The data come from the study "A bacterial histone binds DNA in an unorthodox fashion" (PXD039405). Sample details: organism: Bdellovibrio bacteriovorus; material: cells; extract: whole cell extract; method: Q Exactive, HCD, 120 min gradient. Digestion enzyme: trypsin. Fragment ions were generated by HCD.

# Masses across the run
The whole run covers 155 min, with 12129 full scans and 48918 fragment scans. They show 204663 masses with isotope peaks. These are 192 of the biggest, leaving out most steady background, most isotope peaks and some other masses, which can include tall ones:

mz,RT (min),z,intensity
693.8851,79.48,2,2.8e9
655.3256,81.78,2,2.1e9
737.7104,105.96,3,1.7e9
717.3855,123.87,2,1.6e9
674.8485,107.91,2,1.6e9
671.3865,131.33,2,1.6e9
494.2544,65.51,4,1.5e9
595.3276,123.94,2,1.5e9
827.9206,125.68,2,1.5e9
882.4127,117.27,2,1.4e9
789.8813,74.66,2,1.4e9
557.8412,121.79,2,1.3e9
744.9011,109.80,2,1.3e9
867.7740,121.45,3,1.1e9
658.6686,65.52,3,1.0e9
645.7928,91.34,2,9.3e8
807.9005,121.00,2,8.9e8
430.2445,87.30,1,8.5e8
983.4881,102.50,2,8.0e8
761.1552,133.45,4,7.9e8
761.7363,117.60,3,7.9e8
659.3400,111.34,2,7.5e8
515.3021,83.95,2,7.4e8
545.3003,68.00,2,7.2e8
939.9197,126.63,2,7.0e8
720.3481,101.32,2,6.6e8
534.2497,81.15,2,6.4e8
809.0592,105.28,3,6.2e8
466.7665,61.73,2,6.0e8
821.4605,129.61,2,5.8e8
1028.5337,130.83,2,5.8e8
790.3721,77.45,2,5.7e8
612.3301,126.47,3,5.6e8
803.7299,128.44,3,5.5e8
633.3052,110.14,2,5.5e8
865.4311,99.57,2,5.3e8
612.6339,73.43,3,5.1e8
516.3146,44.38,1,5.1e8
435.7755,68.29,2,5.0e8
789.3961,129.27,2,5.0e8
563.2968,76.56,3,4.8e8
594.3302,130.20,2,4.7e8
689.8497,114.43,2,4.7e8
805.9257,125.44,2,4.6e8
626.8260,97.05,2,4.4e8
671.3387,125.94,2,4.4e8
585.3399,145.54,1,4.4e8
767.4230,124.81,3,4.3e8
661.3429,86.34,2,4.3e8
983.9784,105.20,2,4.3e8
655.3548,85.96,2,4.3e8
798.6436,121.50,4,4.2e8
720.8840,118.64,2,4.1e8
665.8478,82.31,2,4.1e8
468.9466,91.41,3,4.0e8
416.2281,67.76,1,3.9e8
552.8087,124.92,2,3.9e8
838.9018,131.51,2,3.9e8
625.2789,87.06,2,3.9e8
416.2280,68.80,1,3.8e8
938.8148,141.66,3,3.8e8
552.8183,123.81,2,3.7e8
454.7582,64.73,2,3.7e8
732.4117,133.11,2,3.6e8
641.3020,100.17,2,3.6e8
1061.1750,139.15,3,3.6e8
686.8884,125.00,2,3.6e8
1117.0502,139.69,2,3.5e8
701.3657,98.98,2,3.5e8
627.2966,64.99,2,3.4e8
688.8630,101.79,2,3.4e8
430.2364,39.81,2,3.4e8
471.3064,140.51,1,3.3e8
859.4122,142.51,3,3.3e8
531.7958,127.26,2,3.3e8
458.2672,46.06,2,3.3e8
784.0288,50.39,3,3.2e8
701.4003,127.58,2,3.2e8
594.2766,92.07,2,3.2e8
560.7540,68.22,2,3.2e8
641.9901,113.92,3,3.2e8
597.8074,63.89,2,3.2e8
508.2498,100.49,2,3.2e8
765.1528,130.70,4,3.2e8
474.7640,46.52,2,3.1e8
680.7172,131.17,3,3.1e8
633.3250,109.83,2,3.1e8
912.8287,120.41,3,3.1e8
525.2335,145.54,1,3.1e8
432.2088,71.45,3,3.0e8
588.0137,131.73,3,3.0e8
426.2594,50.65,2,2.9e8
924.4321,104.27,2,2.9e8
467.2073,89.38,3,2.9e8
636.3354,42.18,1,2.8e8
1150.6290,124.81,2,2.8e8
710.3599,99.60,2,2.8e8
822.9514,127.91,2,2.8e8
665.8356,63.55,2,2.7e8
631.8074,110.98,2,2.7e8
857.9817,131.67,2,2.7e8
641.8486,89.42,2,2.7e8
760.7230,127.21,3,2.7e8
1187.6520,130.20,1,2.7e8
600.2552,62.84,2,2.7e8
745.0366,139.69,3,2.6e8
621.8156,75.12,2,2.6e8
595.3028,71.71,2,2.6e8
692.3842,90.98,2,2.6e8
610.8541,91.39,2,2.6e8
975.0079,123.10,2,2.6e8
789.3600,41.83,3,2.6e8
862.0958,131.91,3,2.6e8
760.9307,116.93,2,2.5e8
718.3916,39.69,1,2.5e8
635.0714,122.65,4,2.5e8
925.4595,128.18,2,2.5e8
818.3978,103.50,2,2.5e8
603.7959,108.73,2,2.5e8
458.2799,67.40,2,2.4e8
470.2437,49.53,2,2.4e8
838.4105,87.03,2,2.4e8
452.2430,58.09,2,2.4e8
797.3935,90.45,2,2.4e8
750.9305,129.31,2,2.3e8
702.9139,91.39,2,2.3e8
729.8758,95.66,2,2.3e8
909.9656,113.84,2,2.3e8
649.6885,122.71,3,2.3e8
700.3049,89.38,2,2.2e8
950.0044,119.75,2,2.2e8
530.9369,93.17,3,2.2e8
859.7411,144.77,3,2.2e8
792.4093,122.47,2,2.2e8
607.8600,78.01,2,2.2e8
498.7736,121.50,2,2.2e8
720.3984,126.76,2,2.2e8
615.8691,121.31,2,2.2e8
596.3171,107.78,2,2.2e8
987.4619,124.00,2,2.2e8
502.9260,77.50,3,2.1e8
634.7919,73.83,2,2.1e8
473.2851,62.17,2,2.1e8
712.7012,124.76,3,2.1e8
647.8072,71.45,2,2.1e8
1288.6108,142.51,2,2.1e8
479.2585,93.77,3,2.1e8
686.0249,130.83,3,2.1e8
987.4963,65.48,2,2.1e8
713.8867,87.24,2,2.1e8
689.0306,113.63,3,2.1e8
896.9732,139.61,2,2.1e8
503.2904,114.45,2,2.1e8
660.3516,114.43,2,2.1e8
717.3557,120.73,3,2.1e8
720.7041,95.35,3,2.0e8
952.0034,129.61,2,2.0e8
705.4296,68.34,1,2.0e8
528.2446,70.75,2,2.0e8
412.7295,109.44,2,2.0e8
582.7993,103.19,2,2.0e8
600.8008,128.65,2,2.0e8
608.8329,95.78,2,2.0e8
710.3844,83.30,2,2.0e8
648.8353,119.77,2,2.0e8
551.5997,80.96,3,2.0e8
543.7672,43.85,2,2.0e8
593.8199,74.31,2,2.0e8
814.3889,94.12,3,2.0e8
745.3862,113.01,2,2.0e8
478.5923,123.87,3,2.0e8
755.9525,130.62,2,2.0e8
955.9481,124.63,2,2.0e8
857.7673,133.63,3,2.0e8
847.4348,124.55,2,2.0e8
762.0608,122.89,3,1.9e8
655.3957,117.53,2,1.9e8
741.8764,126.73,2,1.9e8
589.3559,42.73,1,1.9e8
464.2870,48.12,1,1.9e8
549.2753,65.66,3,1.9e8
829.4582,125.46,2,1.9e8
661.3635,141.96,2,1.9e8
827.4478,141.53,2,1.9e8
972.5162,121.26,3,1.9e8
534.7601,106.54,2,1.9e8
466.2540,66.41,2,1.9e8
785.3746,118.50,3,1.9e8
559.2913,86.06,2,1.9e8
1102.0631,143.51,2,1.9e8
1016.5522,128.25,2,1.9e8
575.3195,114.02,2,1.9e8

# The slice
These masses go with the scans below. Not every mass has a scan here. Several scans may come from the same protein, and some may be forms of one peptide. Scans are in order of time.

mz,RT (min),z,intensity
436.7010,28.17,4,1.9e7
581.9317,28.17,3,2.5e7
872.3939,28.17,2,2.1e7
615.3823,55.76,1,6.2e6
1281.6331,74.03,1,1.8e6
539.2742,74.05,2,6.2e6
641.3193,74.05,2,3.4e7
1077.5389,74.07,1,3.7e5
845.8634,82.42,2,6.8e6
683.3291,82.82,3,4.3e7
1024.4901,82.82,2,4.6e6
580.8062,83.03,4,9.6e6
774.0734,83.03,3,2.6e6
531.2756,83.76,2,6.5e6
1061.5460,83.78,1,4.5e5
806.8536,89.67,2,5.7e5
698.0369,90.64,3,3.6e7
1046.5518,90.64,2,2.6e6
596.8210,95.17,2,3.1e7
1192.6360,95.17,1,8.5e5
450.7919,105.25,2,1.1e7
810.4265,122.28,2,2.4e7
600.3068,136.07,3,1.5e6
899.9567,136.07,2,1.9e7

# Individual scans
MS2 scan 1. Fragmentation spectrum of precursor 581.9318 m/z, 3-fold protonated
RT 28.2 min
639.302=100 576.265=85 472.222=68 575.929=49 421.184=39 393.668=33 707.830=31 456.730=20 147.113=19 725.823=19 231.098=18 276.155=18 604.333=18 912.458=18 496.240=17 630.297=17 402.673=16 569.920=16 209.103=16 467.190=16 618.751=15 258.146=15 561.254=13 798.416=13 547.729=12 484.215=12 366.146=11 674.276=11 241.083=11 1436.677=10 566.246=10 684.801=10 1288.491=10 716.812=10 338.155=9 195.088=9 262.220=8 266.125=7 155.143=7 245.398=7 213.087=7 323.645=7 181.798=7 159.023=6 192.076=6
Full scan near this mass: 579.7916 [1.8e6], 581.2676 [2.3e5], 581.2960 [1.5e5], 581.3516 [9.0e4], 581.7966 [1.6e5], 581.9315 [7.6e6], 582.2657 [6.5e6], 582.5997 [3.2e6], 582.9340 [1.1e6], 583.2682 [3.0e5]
Putative peptide: EEAHGGGGHGGGHGGLTEK (good)
Peaks accounted for: y1 (147.113), int HG (195.088), int AH (209.103), a2 (231.098), b2-H2O (241.083), y2-H2O (258.146), int AHG (266.125), y2 (276.155), y10(2+) (456.730), b4 (467.190), y16(3+) (472.222), p-H2O(3+) (575.929), p-H2O(3+) 13C (576.265), y6 (604.333), b15-H2O(2+) (618.751), y15-H2O(2+) (630.297), y15(2+) (639.302), y16(2+) (707.830), b17-H2O(2+) (725.823), y8 (798.416), y10 (912.458)

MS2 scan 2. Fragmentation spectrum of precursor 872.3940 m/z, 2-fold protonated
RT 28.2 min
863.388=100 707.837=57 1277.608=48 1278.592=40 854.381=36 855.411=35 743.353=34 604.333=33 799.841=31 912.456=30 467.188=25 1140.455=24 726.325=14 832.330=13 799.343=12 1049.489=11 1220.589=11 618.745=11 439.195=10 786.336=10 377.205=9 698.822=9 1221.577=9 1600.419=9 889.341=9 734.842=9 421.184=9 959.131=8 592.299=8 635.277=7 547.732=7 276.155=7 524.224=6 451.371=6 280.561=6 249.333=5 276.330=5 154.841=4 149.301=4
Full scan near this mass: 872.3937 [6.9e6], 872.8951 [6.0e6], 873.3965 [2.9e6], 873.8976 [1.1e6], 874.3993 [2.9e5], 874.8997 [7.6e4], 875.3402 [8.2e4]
Same neutral mass as scan 1, in a different charge state and at about the same time. The peaks in common include scan 1's b4, y2, y6, y10 and y16(2+).
Putative peptide: EEAHGGGGHGGGHGGLTEK (firm)
Peaks accounted for: y2 (276.155), y3 (377.205), a4 (439.195), b4 (467.188), y6 (604.333), b15-H2O(2+) (618.745), y16-H2O(2+) (698.822), y16(2+) (707.837), y17-NH3(2+) (734.842), y17(2+) (743.353), b18(2+) (799.343), b9 (832.330), p-H2O(2+) (863.388), b10 (889.341), y10 (912.456), b13 (1140.455), y14 (1220.589), y15 (1277.608)

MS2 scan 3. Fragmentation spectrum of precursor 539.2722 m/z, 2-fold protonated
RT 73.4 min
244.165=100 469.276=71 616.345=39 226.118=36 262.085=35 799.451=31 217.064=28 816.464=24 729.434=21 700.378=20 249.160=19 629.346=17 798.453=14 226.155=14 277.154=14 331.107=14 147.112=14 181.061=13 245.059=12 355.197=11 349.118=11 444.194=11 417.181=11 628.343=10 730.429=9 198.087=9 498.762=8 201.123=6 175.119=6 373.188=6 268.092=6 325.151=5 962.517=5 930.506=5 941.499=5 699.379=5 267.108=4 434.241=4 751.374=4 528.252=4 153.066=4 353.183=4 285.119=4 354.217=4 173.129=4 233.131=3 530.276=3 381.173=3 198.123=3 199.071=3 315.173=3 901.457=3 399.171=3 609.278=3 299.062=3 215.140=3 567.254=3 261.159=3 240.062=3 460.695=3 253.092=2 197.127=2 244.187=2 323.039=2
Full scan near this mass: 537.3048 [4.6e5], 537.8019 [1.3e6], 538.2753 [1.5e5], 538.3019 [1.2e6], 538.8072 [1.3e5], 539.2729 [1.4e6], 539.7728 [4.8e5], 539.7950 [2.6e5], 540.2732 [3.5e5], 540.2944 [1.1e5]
Putative peptide: M[+15.9949]NSLFPQPK (firm)
Peaks accounted for: y1 (147.112), int SL-CO (173.129), b2-CH4SO (198.087), int PQ-CO (198.123), int SL (201.123), int PQ (226.118), y2-H2O (226.155), y2 (244.165), b2-NH3 (245.059), int LF (261.159), b2 (262.085), b3-CH4SO (285.119), b3-H2O (331.107), b3 (349.118), y3-H2O (354.217), y3-NH3 (355.197), int FPQ (373.188), b4-H2O (444.194), y4 (469.276), b5 (609.278), y5 (616.345), y6 (729.434), y7-H2O (798.453), y7 (816.464), y8 (930.506)

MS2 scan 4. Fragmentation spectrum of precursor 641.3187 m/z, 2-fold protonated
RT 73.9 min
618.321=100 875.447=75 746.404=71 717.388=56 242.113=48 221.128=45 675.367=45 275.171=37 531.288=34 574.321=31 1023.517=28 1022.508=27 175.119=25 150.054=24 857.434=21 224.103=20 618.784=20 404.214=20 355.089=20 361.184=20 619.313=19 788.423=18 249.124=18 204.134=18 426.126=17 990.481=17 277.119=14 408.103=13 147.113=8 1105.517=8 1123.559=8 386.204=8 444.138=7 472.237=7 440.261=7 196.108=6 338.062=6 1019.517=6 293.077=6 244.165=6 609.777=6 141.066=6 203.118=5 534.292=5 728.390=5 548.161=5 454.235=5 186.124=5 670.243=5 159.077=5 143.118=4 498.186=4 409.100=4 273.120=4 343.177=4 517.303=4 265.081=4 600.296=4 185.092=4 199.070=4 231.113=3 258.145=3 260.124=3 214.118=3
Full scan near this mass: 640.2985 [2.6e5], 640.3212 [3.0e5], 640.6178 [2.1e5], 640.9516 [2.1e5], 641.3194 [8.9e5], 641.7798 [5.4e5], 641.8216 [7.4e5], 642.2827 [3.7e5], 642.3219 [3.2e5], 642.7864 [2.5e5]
Putative peptide: GTTFEATGLEAGK (firm)
Peaks accounted for: b2-H2O (141.066), y1 (147.113), b2 (159.077), y2-H2O (186.124), y2 (204.134), int TF-CO (221.128), int TF-H2O (231.113), b3-H2O (242.113), int TF (249.124), y3-NH3 (258.145), b3 (260.124), y3 (275.171), int FE (277.119), y4-H2O (386.204), y4 (404.214), y5 (517.303), y6 (574.321), y7 (675.367), y8-H2O (728.390), y8 (746.404), y9-H2O (857.434), y9 (875.447), y10 (1022.508), y10 13C (1023.517), y11 (1123.559)

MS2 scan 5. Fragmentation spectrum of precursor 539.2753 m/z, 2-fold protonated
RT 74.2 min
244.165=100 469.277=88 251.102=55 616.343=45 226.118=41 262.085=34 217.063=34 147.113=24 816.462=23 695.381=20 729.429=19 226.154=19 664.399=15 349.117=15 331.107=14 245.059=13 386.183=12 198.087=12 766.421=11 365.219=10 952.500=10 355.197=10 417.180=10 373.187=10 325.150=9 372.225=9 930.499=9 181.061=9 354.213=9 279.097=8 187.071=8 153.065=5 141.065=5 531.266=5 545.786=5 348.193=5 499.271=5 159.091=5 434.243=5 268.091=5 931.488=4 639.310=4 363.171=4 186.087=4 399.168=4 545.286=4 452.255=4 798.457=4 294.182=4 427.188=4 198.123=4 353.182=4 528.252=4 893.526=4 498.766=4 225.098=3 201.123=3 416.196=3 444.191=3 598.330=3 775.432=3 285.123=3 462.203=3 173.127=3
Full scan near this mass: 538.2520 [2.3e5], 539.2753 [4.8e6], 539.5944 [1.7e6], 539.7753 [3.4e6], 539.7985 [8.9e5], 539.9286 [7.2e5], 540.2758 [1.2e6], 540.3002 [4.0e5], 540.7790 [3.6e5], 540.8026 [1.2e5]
Same precursor as scan 3. The peaks in common include that scan's b3, y1, y2, y4, y5, y6, y7 and y8.
Putative peptide: M[+15.9949]NSLFPQPK (firm)
Peaks accounted for: y1 (147.113), int SL-CO (173.127), b2-CH4SO (198.087), int PQ-CO (198.123), int SL (201.123), int PQ (226.118), y2-H2O (226.154), y2 (244.165), b2-NH3 (245.059), b2 (262.085), b3-H2O (331.107), int SLF (348.193), b3 (349.117), y3-H2O (354.213), y3-NH3 (355.197), y6(2+) (365.219), y3 (372.225), int FPQ (373.187), b4-H2O (444.191), b4 (462.203), y4 (469.277), y5 (616.343), y6 (729.429), y7-H2O (798.457), y7 (816.462), y8 (930.499)

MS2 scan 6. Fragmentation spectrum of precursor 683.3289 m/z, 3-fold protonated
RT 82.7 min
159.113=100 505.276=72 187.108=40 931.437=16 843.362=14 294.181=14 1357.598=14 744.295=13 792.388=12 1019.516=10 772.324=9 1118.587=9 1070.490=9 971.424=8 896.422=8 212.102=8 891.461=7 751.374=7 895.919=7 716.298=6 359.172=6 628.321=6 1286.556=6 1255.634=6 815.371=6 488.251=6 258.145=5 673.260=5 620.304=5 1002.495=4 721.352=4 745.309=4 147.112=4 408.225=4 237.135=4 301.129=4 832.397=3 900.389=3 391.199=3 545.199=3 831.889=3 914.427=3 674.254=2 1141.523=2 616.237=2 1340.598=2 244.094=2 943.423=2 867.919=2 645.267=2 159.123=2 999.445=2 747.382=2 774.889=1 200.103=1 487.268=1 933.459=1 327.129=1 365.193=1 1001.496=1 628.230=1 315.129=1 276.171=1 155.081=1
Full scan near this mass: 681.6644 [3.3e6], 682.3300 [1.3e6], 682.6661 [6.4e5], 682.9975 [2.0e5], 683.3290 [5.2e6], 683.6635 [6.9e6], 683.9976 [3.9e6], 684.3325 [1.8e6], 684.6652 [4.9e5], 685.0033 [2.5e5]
Putative peptide: SVAGADEYHVQVATDPNFK (firm)
Peaks accounted for: y1 (147.112), a2 (159.113), b2 (187.108), int AGA (200.103), int PN (212.102), int HV (237.135), int GAD (244.094), b3 (258.145), y2-H2O (276.171), y2 (294.181), int YH (301.129), int AGAD (315.129), int DPN (327.129), int PNF (359.172), int HVQ (365.193), y3-NH3 (391.199), y3 (408.225), y4-H2O (487.268), y4-NH3 (488.251), y4 (505.276), int DEYH (545.199), y5 (620.304), y11(2+) (628.321), y6 (721.352), y7 (792.388), y14(2+) (831.889), y14(2+) 13C (832.397), y8 (891.461), y16(2+) (895.919), y16(2+) 13C (896.422), y17(2+) (931.437), y9-H2O (1001.496), y9-NH3 (1002.495), y9 (1019.516), y10 (1118.587), y11 (1255.634)

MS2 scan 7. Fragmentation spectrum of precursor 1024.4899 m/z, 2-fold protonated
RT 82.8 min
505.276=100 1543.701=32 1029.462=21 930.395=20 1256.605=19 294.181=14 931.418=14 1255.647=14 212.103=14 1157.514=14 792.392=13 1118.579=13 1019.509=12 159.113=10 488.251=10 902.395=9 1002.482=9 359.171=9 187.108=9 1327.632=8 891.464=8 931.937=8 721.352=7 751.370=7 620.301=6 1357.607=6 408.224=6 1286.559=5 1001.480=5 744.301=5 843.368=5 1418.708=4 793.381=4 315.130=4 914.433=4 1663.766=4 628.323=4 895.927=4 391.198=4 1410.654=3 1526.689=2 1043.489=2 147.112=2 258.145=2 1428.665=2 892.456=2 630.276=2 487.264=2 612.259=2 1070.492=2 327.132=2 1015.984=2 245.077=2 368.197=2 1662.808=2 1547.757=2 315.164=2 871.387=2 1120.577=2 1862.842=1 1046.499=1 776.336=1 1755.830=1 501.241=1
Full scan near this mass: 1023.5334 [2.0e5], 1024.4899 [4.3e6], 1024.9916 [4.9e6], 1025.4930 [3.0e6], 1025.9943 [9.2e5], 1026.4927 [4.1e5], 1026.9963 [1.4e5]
Same neutral mass as scan 6, in a different charge state and at about the same time. Recurring here: scan 6's y6, y7, y8, y9, y10, y11, y11(2+) and y16(2+).
Putative peptide: SVAGADEYHVQVATDPNFK (firm)
Peaks accounted for: y1 (147.112), a2 (159.113), b2 (187.108), int PN (212.103), int DE (245.077), b3 (258.145), y2 (294.181), int AGAD (315.130), b4 (315.164), int DPN (327.132), int PNF (359.171), b5-H2O (368.197), y3-NH3 (391.198), y3 (408.224), y4-H2O (487.264), y4-NH3 (488.251), y4 (505.276), b7-H2O (612.259), y5 (620.301), y11(2+) (628.323), b7 (630.276), y6 (721.352), y7 (792.392), y8 (891.464), y16(2+) (895.927), a9 (902.395), b9 (930.395), y9-NH3 (1002.482), p-NH3(2+) (1015.984), y9 (1019.509), b10 (1029.462), y10 (1118.579), b11 (1157.514), y11 (1255.647), b12 (1256.605), b13 (1327.632), b14-H2O (1410.654), y12 (1418.708), b14 (1428.665), b15-NH3 (1526.689), b15 (1543.701), y13 (1547.757), y14 (1662.808)

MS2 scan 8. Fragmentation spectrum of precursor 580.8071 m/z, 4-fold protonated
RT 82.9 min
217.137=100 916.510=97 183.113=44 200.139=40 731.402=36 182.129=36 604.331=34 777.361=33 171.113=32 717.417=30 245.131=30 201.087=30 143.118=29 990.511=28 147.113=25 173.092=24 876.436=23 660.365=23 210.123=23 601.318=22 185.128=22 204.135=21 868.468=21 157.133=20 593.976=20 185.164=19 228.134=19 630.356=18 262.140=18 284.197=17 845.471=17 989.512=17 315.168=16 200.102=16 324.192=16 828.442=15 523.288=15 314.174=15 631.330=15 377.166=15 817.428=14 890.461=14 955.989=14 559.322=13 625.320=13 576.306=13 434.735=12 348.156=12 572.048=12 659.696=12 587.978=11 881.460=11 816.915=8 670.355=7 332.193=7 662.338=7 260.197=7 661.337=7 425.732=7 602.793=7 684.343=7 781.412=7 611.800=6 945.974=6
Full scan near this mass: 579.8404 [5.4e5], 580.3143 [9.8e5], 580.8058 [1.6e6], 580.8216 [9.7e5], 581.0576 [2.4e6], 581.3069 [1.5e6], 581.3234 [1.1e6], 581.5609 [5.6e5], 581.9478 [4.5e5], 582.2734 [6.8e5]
Putative peptide: QVIAEFANEHTVIHTANLQGK (firm)
Peaks accounted for: y1 (147.113), a2 (200.139), y2 (204.135), b2-H2O (210.123), b2 (228.134), int VIA (284.197), y3-NH3 (315.168), b3-NH3 (324.192), y3 (332.193), int AEF (348.156), y8-H2O(2+) (425.732), y8(2+) (434.735), b5-H2O (523.288), y5 (559.322), p-H2O(4+) (576.306), b16(3+) (587.978), y16(3+) (593.976), b11-H2O(2+) (611.800), y6 (630.356), b12-H2O(2+) (661.337), b6-H2O (670.355), y7 (731.402), y14(2+) (781.412), y15(2+) (816.915), y8 (868.468), b16(2+) (881.460), y16(2+) (890.461), y17-H2O(2+) (945.974), y18(2+) (990.511)

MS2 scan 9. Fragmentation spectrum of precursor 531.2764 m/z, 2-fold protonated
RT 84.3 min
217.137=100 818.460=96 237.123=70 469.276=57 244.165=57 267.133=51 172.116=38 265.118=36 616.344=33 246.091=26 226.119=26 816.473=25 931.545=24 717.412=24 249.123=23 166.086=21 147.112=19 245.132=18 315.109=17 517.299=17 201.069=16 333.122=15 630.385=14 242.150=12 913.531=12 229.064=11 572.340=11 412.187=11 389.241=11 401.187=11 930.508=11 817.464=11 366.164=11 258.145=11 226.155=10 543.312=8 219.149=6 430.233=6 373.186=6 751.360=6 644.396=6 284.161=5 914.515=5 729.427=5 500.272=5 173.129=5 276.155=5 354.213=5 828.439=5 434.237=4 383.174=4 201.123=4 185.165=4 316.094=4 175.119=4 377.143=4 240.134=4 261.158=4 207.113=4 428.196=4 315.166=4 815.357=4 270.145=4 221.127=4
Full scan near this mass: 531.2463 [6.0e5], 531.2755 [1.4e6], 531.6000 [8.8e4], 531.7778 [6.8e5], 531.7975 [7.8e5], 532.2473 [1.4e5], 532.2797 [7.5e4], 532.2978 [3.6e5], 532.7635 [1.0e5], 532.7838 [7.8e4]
Relative to scan 3, this peptide measures about 15.99 Da lighter. Shared peaks include scan 3's y1, y2, y4, y5, y6 and y8. Moved by the same mass: that scan's b2 to 246.091, b3 to 333.122.
Putative peptide: MNSLFPQPK (firm)
Peaks accounted for: y1 (147.112), y2-H2O (226.155), b2-NH3 (229.064), y2 (244.165), b2 (246.091), b3-H2O (315.109), int NSL (315.166), b3-NH3 (316.094), b3 (333.122), y3-H2O (354.213), int FPQ (373.186), b4-H2O (428.196), y4 (469.276), y5 (616.344), y6 (729.427), y8 (930.508)
Probably mixed in: MLTSLQLEK (2+), giving b2 (245.132), y2 (276.155), y3 (389.241), y4 (517.299), y5 (630.385), y6 (717.412), y7 (818.460), y8 (931.545)

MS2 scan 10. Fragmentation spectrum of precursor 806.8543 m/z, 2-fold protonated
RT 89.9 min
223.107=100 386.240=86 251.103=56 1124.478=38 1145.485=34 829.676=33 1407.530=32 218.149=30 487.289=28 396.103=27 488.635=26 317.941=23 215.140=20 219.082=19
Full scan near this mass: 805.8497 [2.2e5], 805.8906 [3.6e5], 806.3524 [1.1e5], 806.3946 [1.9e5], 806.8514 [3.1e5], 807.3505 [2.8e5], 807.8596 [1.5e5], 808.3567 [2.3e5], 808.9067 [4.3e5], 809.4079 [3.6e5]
Putative peptide: SYFAM[+15.9949]SM[+15.9949]FETPAAK (good)
Peaks accounted for: y2 (218.149), int AM[+15.9949] (219.082), a2 (223.107), b2 (251.103), y4 (386.240), y5 (487.289)

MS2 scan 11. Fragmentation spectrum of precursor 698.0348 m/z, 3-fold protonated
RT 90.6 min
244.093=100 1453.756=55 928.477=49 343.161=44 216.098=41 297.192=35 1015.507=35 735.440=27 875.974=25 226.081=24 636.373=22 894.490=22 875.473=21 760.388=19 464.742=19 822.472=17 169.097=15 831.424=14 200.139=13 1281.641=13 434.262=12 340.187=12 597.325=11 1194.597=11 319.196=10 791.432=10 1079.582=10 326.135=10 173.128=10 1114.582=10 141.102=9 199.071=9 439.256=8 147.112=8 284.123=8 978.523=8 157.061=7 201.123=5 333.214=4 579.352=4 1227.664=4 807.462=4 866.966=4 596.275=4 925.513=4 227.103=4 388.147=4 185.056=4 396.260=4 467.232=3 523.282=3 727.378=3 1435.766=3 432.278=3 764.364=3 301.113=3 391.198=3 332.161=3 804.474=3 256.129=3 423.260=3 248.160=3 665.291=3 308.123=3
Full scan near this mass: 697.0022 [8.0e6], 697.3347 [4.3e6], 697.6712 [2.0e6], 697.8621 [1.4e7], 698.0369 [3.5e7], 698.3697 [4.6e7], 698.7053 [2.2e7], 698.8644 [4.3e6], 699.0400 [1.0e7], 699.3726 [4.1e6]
Putative peptide: NEVPAKPELVSPAYYTSVK (firm)
Peaks accounted for: int PA-CO (141.102), y1 (147.112), int PA (169.097), int AK (200.139), a2 (216.098), b2-H2O (226.081), int PE (227.103), b2 (244.093), int SPA (256.129), int PAK (297.192), b3-NH3 (326.135), int PAY (332.161), y3 (333.214), int PEL (340.187), b3 (343.161), int VPAK (396.260), y4 (434.262), int PELV (439.256), y8(2+) (464.742), int PAYYT (596.275), y5 (597.325), int PAKPEL (636.373), y13(2+) (727.378), y6 (760.388), y14(2+) (791.432), y7 (831.424), y16-NH3(2+) (866.966), y16(2+) (875.473), y16(2+) 13C (875.974), y8 (928.477), b9 (978.523), y9 (1015.507), y10 (1114.582), y11 (1227.664), y13 (1453.756)

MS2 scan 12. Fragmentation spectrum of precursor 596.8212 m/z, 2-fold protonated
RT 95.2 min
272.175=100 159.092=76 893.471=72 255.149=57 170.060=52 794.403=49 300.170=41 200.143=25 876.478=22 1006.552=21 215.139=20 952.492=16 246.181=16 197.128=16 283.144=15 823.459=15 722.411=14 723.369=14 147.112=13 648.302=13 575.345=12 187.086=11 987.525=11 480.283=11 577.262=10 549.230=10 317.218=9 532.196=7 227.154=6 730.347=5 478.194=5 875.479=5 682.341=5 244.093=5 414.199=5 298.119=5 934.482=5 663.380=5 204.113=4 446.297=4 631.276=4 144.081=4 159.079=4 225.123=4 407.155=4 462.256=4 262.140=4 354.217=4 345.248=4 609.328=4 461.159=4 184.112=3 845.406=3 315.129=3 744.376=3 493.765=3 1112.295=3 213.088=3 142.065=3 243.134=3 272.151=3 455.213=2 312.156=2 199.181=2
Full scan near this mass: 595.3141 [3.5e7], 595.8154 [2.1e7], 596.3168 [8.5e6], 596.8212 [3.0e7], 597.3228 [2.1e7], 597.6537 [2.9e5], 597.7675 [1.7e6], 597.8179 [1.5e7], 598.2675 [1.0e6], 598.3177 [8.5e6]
Putative peptide: WLVANEYAVK (firm)
Peaks accounted for: y1 (147.112), W immonium (159.092), int NE (244.093), y2 (246.181), a2 (272.175), b2 (300.170), int ANE (315.129), y3 (317.218), int NEY (407.155), int VANE (414.199), int ANEY (478.194), y4 (480.283), y5 (609.328), y6 (723.369), y7 (794.403), y8 (893.471), y9 (1006.552)

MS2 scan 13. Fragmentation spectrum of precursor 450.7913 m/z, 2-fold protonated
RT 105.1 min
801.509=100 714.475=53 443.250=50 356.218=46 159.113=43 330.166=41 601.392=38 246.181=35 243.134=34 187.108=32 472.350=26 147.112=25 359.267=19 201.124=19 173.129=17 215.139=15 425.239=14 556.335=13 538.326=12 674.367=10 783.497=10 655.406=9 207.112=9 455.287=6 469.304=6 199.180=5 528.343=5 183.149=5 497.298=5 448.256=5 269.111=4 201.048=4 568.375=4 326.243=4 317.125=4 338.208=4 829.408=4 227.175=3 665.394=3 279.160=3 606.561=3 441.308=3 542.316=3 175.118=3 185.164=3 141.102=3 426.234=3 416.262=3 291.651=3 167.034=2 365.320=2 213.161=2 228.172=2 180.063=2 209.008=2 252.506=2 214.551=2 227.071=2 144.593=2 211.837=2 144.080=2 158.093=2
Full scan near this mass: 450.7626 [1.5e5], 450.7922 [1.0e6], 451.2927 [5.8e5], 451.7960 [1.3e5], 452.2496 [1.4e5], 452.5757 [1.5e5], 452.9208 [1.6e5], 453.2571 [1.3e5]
Putative peptide: VSLELLVK (fair); alternatively VSLELIVK (speculative)
Leucine and isoleucine cannot be told apart here.
Peaks accounted for, assuming the first: y1 (147.112), a2 (159.113), int SL-CO (173.129), int LV-CO (185.164), b2 (187.108), int LL-CO (199.180), int SL (201.124), int LV (213.161), int LE-CO (215.139), int LL (227.175), y2-H2O (228.172), int LE (243.134), y2 (246.181), int LLV (326.243), int SLE (330.166), int LEL-H2O (338.208), int LEL (356.218), y3 (359.267), int SLEL (443.250), int ELLV (455.287), int LELL (469.304), y4 (472.350), b5 (542.316), y5 (601.392), b6 (655.406), y6 (714.475), y7-H2O (783.497), y7 (801.509)

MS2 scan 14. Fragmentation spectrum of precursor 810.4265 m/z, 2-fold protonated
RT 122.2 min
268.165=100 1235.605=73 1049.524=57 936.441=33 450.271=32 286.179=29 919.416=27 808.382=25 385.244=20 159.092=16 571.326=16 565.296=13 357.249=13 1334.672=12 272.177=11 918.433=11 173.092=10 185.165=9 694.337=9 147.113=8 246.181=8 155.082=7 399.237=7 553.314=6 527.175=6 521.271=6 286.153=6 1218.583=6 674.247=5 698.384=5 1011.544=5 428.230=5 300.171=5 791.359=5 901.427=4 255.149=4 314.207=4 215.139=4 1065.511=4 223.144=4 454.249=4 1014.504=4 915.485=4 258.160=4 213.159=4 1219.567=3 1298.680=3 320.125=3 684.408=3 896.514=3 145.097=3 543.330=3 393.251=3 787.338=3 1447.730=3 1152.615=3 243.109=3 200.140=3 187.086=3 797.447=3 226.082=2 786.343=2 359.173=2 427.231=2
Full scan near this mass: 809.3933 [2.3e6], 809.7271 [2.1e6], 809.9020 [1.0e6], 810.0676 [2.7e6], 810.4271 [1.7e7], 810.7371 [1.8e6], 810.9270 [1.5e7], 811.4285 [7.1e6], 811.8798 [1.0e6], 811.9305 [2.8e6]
Putative peptide: ATLVWIQNEDGFVK (firm)
Peaks accounted for: a2 (145.097), y1 (147.113), b2-H2O (155.082), W immonium (159.092), b2 (173.092), int LV-CO (185.165), int LV (213.159), int TL (215.139), int QN (243.109), y2 (246.181), int VW-CO (258.160), b3-H2O (268.165), int WI-CO (272.177), int VW (286.153), b3 (286.179), int WI (300.171), int TLV (314.207), int DGF (320.125), a4 (357.249), b4 (385.244), y3 (393.251), int LVW (399.237), int WIQ (428.230), y4 (450.271), a5 (543.330), b5-H2O (553.314), y5 (565.296), b5 (571.326), b6 (684.408), y6 (694.337), y7-NH3 (791.359), y7 (808.382), y8-H2O (918.433), y8-NH3 (919.416), y8 (936.441), y9 (1049.524), y10-NH3 (1218.583), y10 (1235.605), y11 (1334.672)

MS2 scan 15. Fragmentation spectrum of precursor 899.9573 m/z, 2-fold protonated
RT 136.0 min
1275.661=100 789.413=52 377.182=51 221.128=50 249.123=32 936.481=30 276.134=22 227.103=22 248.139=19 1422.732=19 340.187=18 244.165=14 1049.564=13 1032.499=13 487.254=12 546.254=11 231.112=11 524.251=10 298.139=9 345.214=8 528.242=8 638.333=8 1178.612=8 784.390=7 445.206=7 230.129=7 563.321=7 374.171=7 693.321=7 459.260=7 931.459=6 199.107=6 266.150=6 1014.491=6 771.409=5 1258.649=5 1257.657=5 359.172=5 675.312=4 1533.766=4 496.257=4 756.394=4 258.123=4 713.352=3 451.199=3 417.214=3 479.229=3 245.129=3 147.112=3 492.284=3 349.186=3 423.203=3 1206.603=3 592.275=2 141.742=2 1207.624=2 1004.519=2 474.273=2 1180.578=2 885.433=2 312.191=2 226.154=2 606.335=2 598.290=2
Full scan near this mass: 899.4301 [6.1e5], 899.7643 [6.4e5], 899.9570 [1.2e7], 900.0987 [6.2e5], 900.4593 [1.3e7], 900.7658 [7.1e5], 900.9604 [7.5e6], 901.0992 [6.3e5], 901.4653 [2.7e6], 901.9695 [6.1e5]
Putative peptide: TFQFPEIFPEAFTPK (firm)
Peaks accounted for: y1 (147.112), int TP (199.107), a2 (221.128), y2-H2O (226.154), int PE (227.103), b2-H2O (231.112), y2 (244.165), int FP (245.129), int FQ-CO (248.139), b2 (249.123), int FQ (276.134), int PEA (298.139), int PEI (340.187), y3 (345.214), a3 (349.186), b3-H2O (359.172), int FPE (374.171), b3 (377.182), int AFTP (417.214), int FQF (423.203), int FPEA (445.206), y4-H2O (474.273), int FPEI (487.254), y4 (492.284), a4 (496.257), b4 (524.251), int PEAFT (546.254), y5 (563.321), y11(2+) (638.333), int PEIFPE (713.352), y7-H2O (771.409), y7 (789.413), y8 (936.481), y9 (1049.564), y10 (1178.612), y11-H2O (1257.657), y11 (1275.661), y12 (1422.732), y13-NH3 (1533.766)

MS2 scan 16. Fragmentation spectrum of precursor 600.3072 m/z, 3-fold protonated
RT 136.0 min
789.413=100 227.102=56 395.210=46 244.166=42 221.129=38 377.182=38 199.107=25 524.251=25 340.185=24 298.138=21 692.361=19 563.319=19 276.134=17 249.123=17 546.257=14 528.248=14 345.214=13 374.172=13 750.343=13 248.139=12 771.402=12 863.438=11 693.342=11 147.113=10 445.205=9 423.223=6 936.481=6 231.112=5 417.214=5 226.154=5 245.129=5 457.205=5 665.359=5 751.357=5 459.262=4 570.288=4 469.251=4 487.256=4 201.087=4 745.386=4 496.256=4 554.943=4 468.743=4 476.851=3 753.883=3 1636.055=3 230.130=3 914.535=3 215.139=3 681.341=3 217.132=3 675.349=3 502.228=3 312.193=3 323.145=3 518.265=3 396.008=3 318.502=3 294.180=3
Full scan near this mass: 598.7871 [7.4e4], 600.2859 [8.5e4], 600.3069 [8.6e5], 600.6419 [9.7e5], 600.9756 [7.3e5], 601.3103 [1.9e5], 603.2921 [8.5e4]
Same neutral mass as scan 15, at another charge and at about the same time. The peaks in common include scan 15's b3, b4, y1, y2, y3, y5, y7 and y8.
Putative peptide: TFQFPEIFPEAFTPK (firm)
Peaks accounted for: y1 (147.113), int TP (199.107), int EA (201.087), int FP-CO (217.132), a2 (221.129), y2-H2O (226.154), int PE (227.102), b2-H2O (231.112), y2 (244.166), int FP (245.129), int FQ-CO (248.139), b2 (249.123), int FQ (276.134), int PEA (298.138), int PEI (340.185), y3 (345.214), int FPE (374.172), b3 (377.182), y7(2+) (395.210), int AFTP (417.214), int FPEA (445.205), y8(2+) (468.743), int FPEI (487.256), a4 (496.256), int QFPE (502.228), b4 (524.251), int PEAFT (546.257), y5 (563.319), y6 (692.361), b6 (750.343), y7-H2O (771.402), y7 (789.413), b7 (863.438), y8 (936.481)

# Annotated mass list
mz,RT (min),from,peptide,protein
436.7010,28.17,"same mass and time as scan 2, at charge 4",EEAHGGGGHGGGHGGLTEK,Fibronectin type-III domain-containing protein (Q6MHD9)
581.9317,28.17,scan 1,EEAHGGGGHGGGHGGLTEK,Fibronectin type-III domain-containing protein (Q6MHD9)
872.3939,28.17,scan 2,EEAHGGGGHGGGHGGLTEK,Fibronectin type-III domain-containing protein (Q6MHD9)
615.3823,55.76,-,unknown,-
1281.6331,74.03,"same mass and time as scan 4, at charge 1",GTTFEATGLEAGK,Fibronectin type-III domain-containing protein (Q6MHD9)
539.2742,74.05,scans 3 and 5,M[+15.9949]NSLFPQPK,Fibronectin type-III domain-containing protein (Q6MHD9)
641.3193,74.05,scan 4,GTTFEATGLEAGK,Fibronectin type-III domain-containing protein (Q6MHD9)
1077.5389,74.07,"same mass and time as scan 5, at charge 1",M[+15.9949]NSLFPQPK,Fibronectin type-III domain-containing protein (Q6MHD9)
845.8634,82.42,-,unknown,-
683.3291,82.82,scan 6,SVAGADEYHVQVATDPNFK,Fibronectin type-III domain-containing protein (Q6MHD9)
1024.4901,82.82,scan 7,SVAGADEYHVQVATDPNFK,Fibronectin type-III domain-containing protein (Q6MHD9)
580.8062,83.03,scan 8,QVIAEFANEHTVIHTANLQGK,cdd
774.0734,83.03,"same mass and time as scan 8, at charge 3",QVIAEFANEHTVIHTANLQGK,cdd
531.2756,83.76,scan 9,MNSLFPQPK,Fibronectin type-III domain-containing protein (Q6MHD9)
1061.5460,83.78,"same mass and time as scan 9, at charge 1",MNSLFPQPK,Fibronectin type-III domain-containing protein (Q6MHD9)
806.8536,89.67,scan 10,SYFAM[+15.9949]SM[+15.9949]FETPAAK,Fibronectin type-III domain-containing protein (Q6MHD9)
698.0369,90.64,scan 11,NEVPAKPELVSPAYYTSVK,Fibronectin type-III domain-containing protein (Q6MHD9)
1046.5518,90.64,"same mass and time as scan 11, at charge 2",NEVPAKPELVSPAYYTSVK,Fibronectin type-III domain-containing protein (Q6MHD9)
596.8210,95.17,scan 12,WLVANEYAVK,Fibronectin type-III domain-containing protein (Q6MHD9)
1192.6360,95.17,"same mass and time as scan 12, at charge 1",WLVANEYAVK,Fibronectin type-III domain-containing protein (Q6MHD9)
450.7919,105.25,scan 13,VSLELLVK (I or L uncertain),TonB C-terminal domain-containing protein (Q6MHN6)
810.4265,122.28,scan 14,ATLVWIQNEDGFVK,TonB C-terminal domain-containing protein (Q6MHN6)
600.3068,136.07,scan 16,TFQFPEIFPEAFTPK,cdd
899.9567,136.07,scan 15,TFQFPEIFPEAFTPK,cdd

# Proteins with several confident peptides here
- Scans 1, 2, 3, 4, 5, 6, 7, 9, 10, 11 and 12: 7 peptides of Fibronectin type-III domain-containing protein (Bd3610, Q6MHD9). These scans cover residues 23-50, 56-74, 84-125 and 145-158 of its 158 residues.
- Scans 8, 15 and 16: 2 peptides of Cytidine deaminase (cdd, Q6MKE7). These scans cover residues 94-114 and 117-131 of its 134 residues.
- Scans 13 and 14: 2 peptides of TonB C-terminal domain-containing protein (Bd3504, Q6MHN6). These scans cover residues 76-89 and 127-134 of its 134 residues.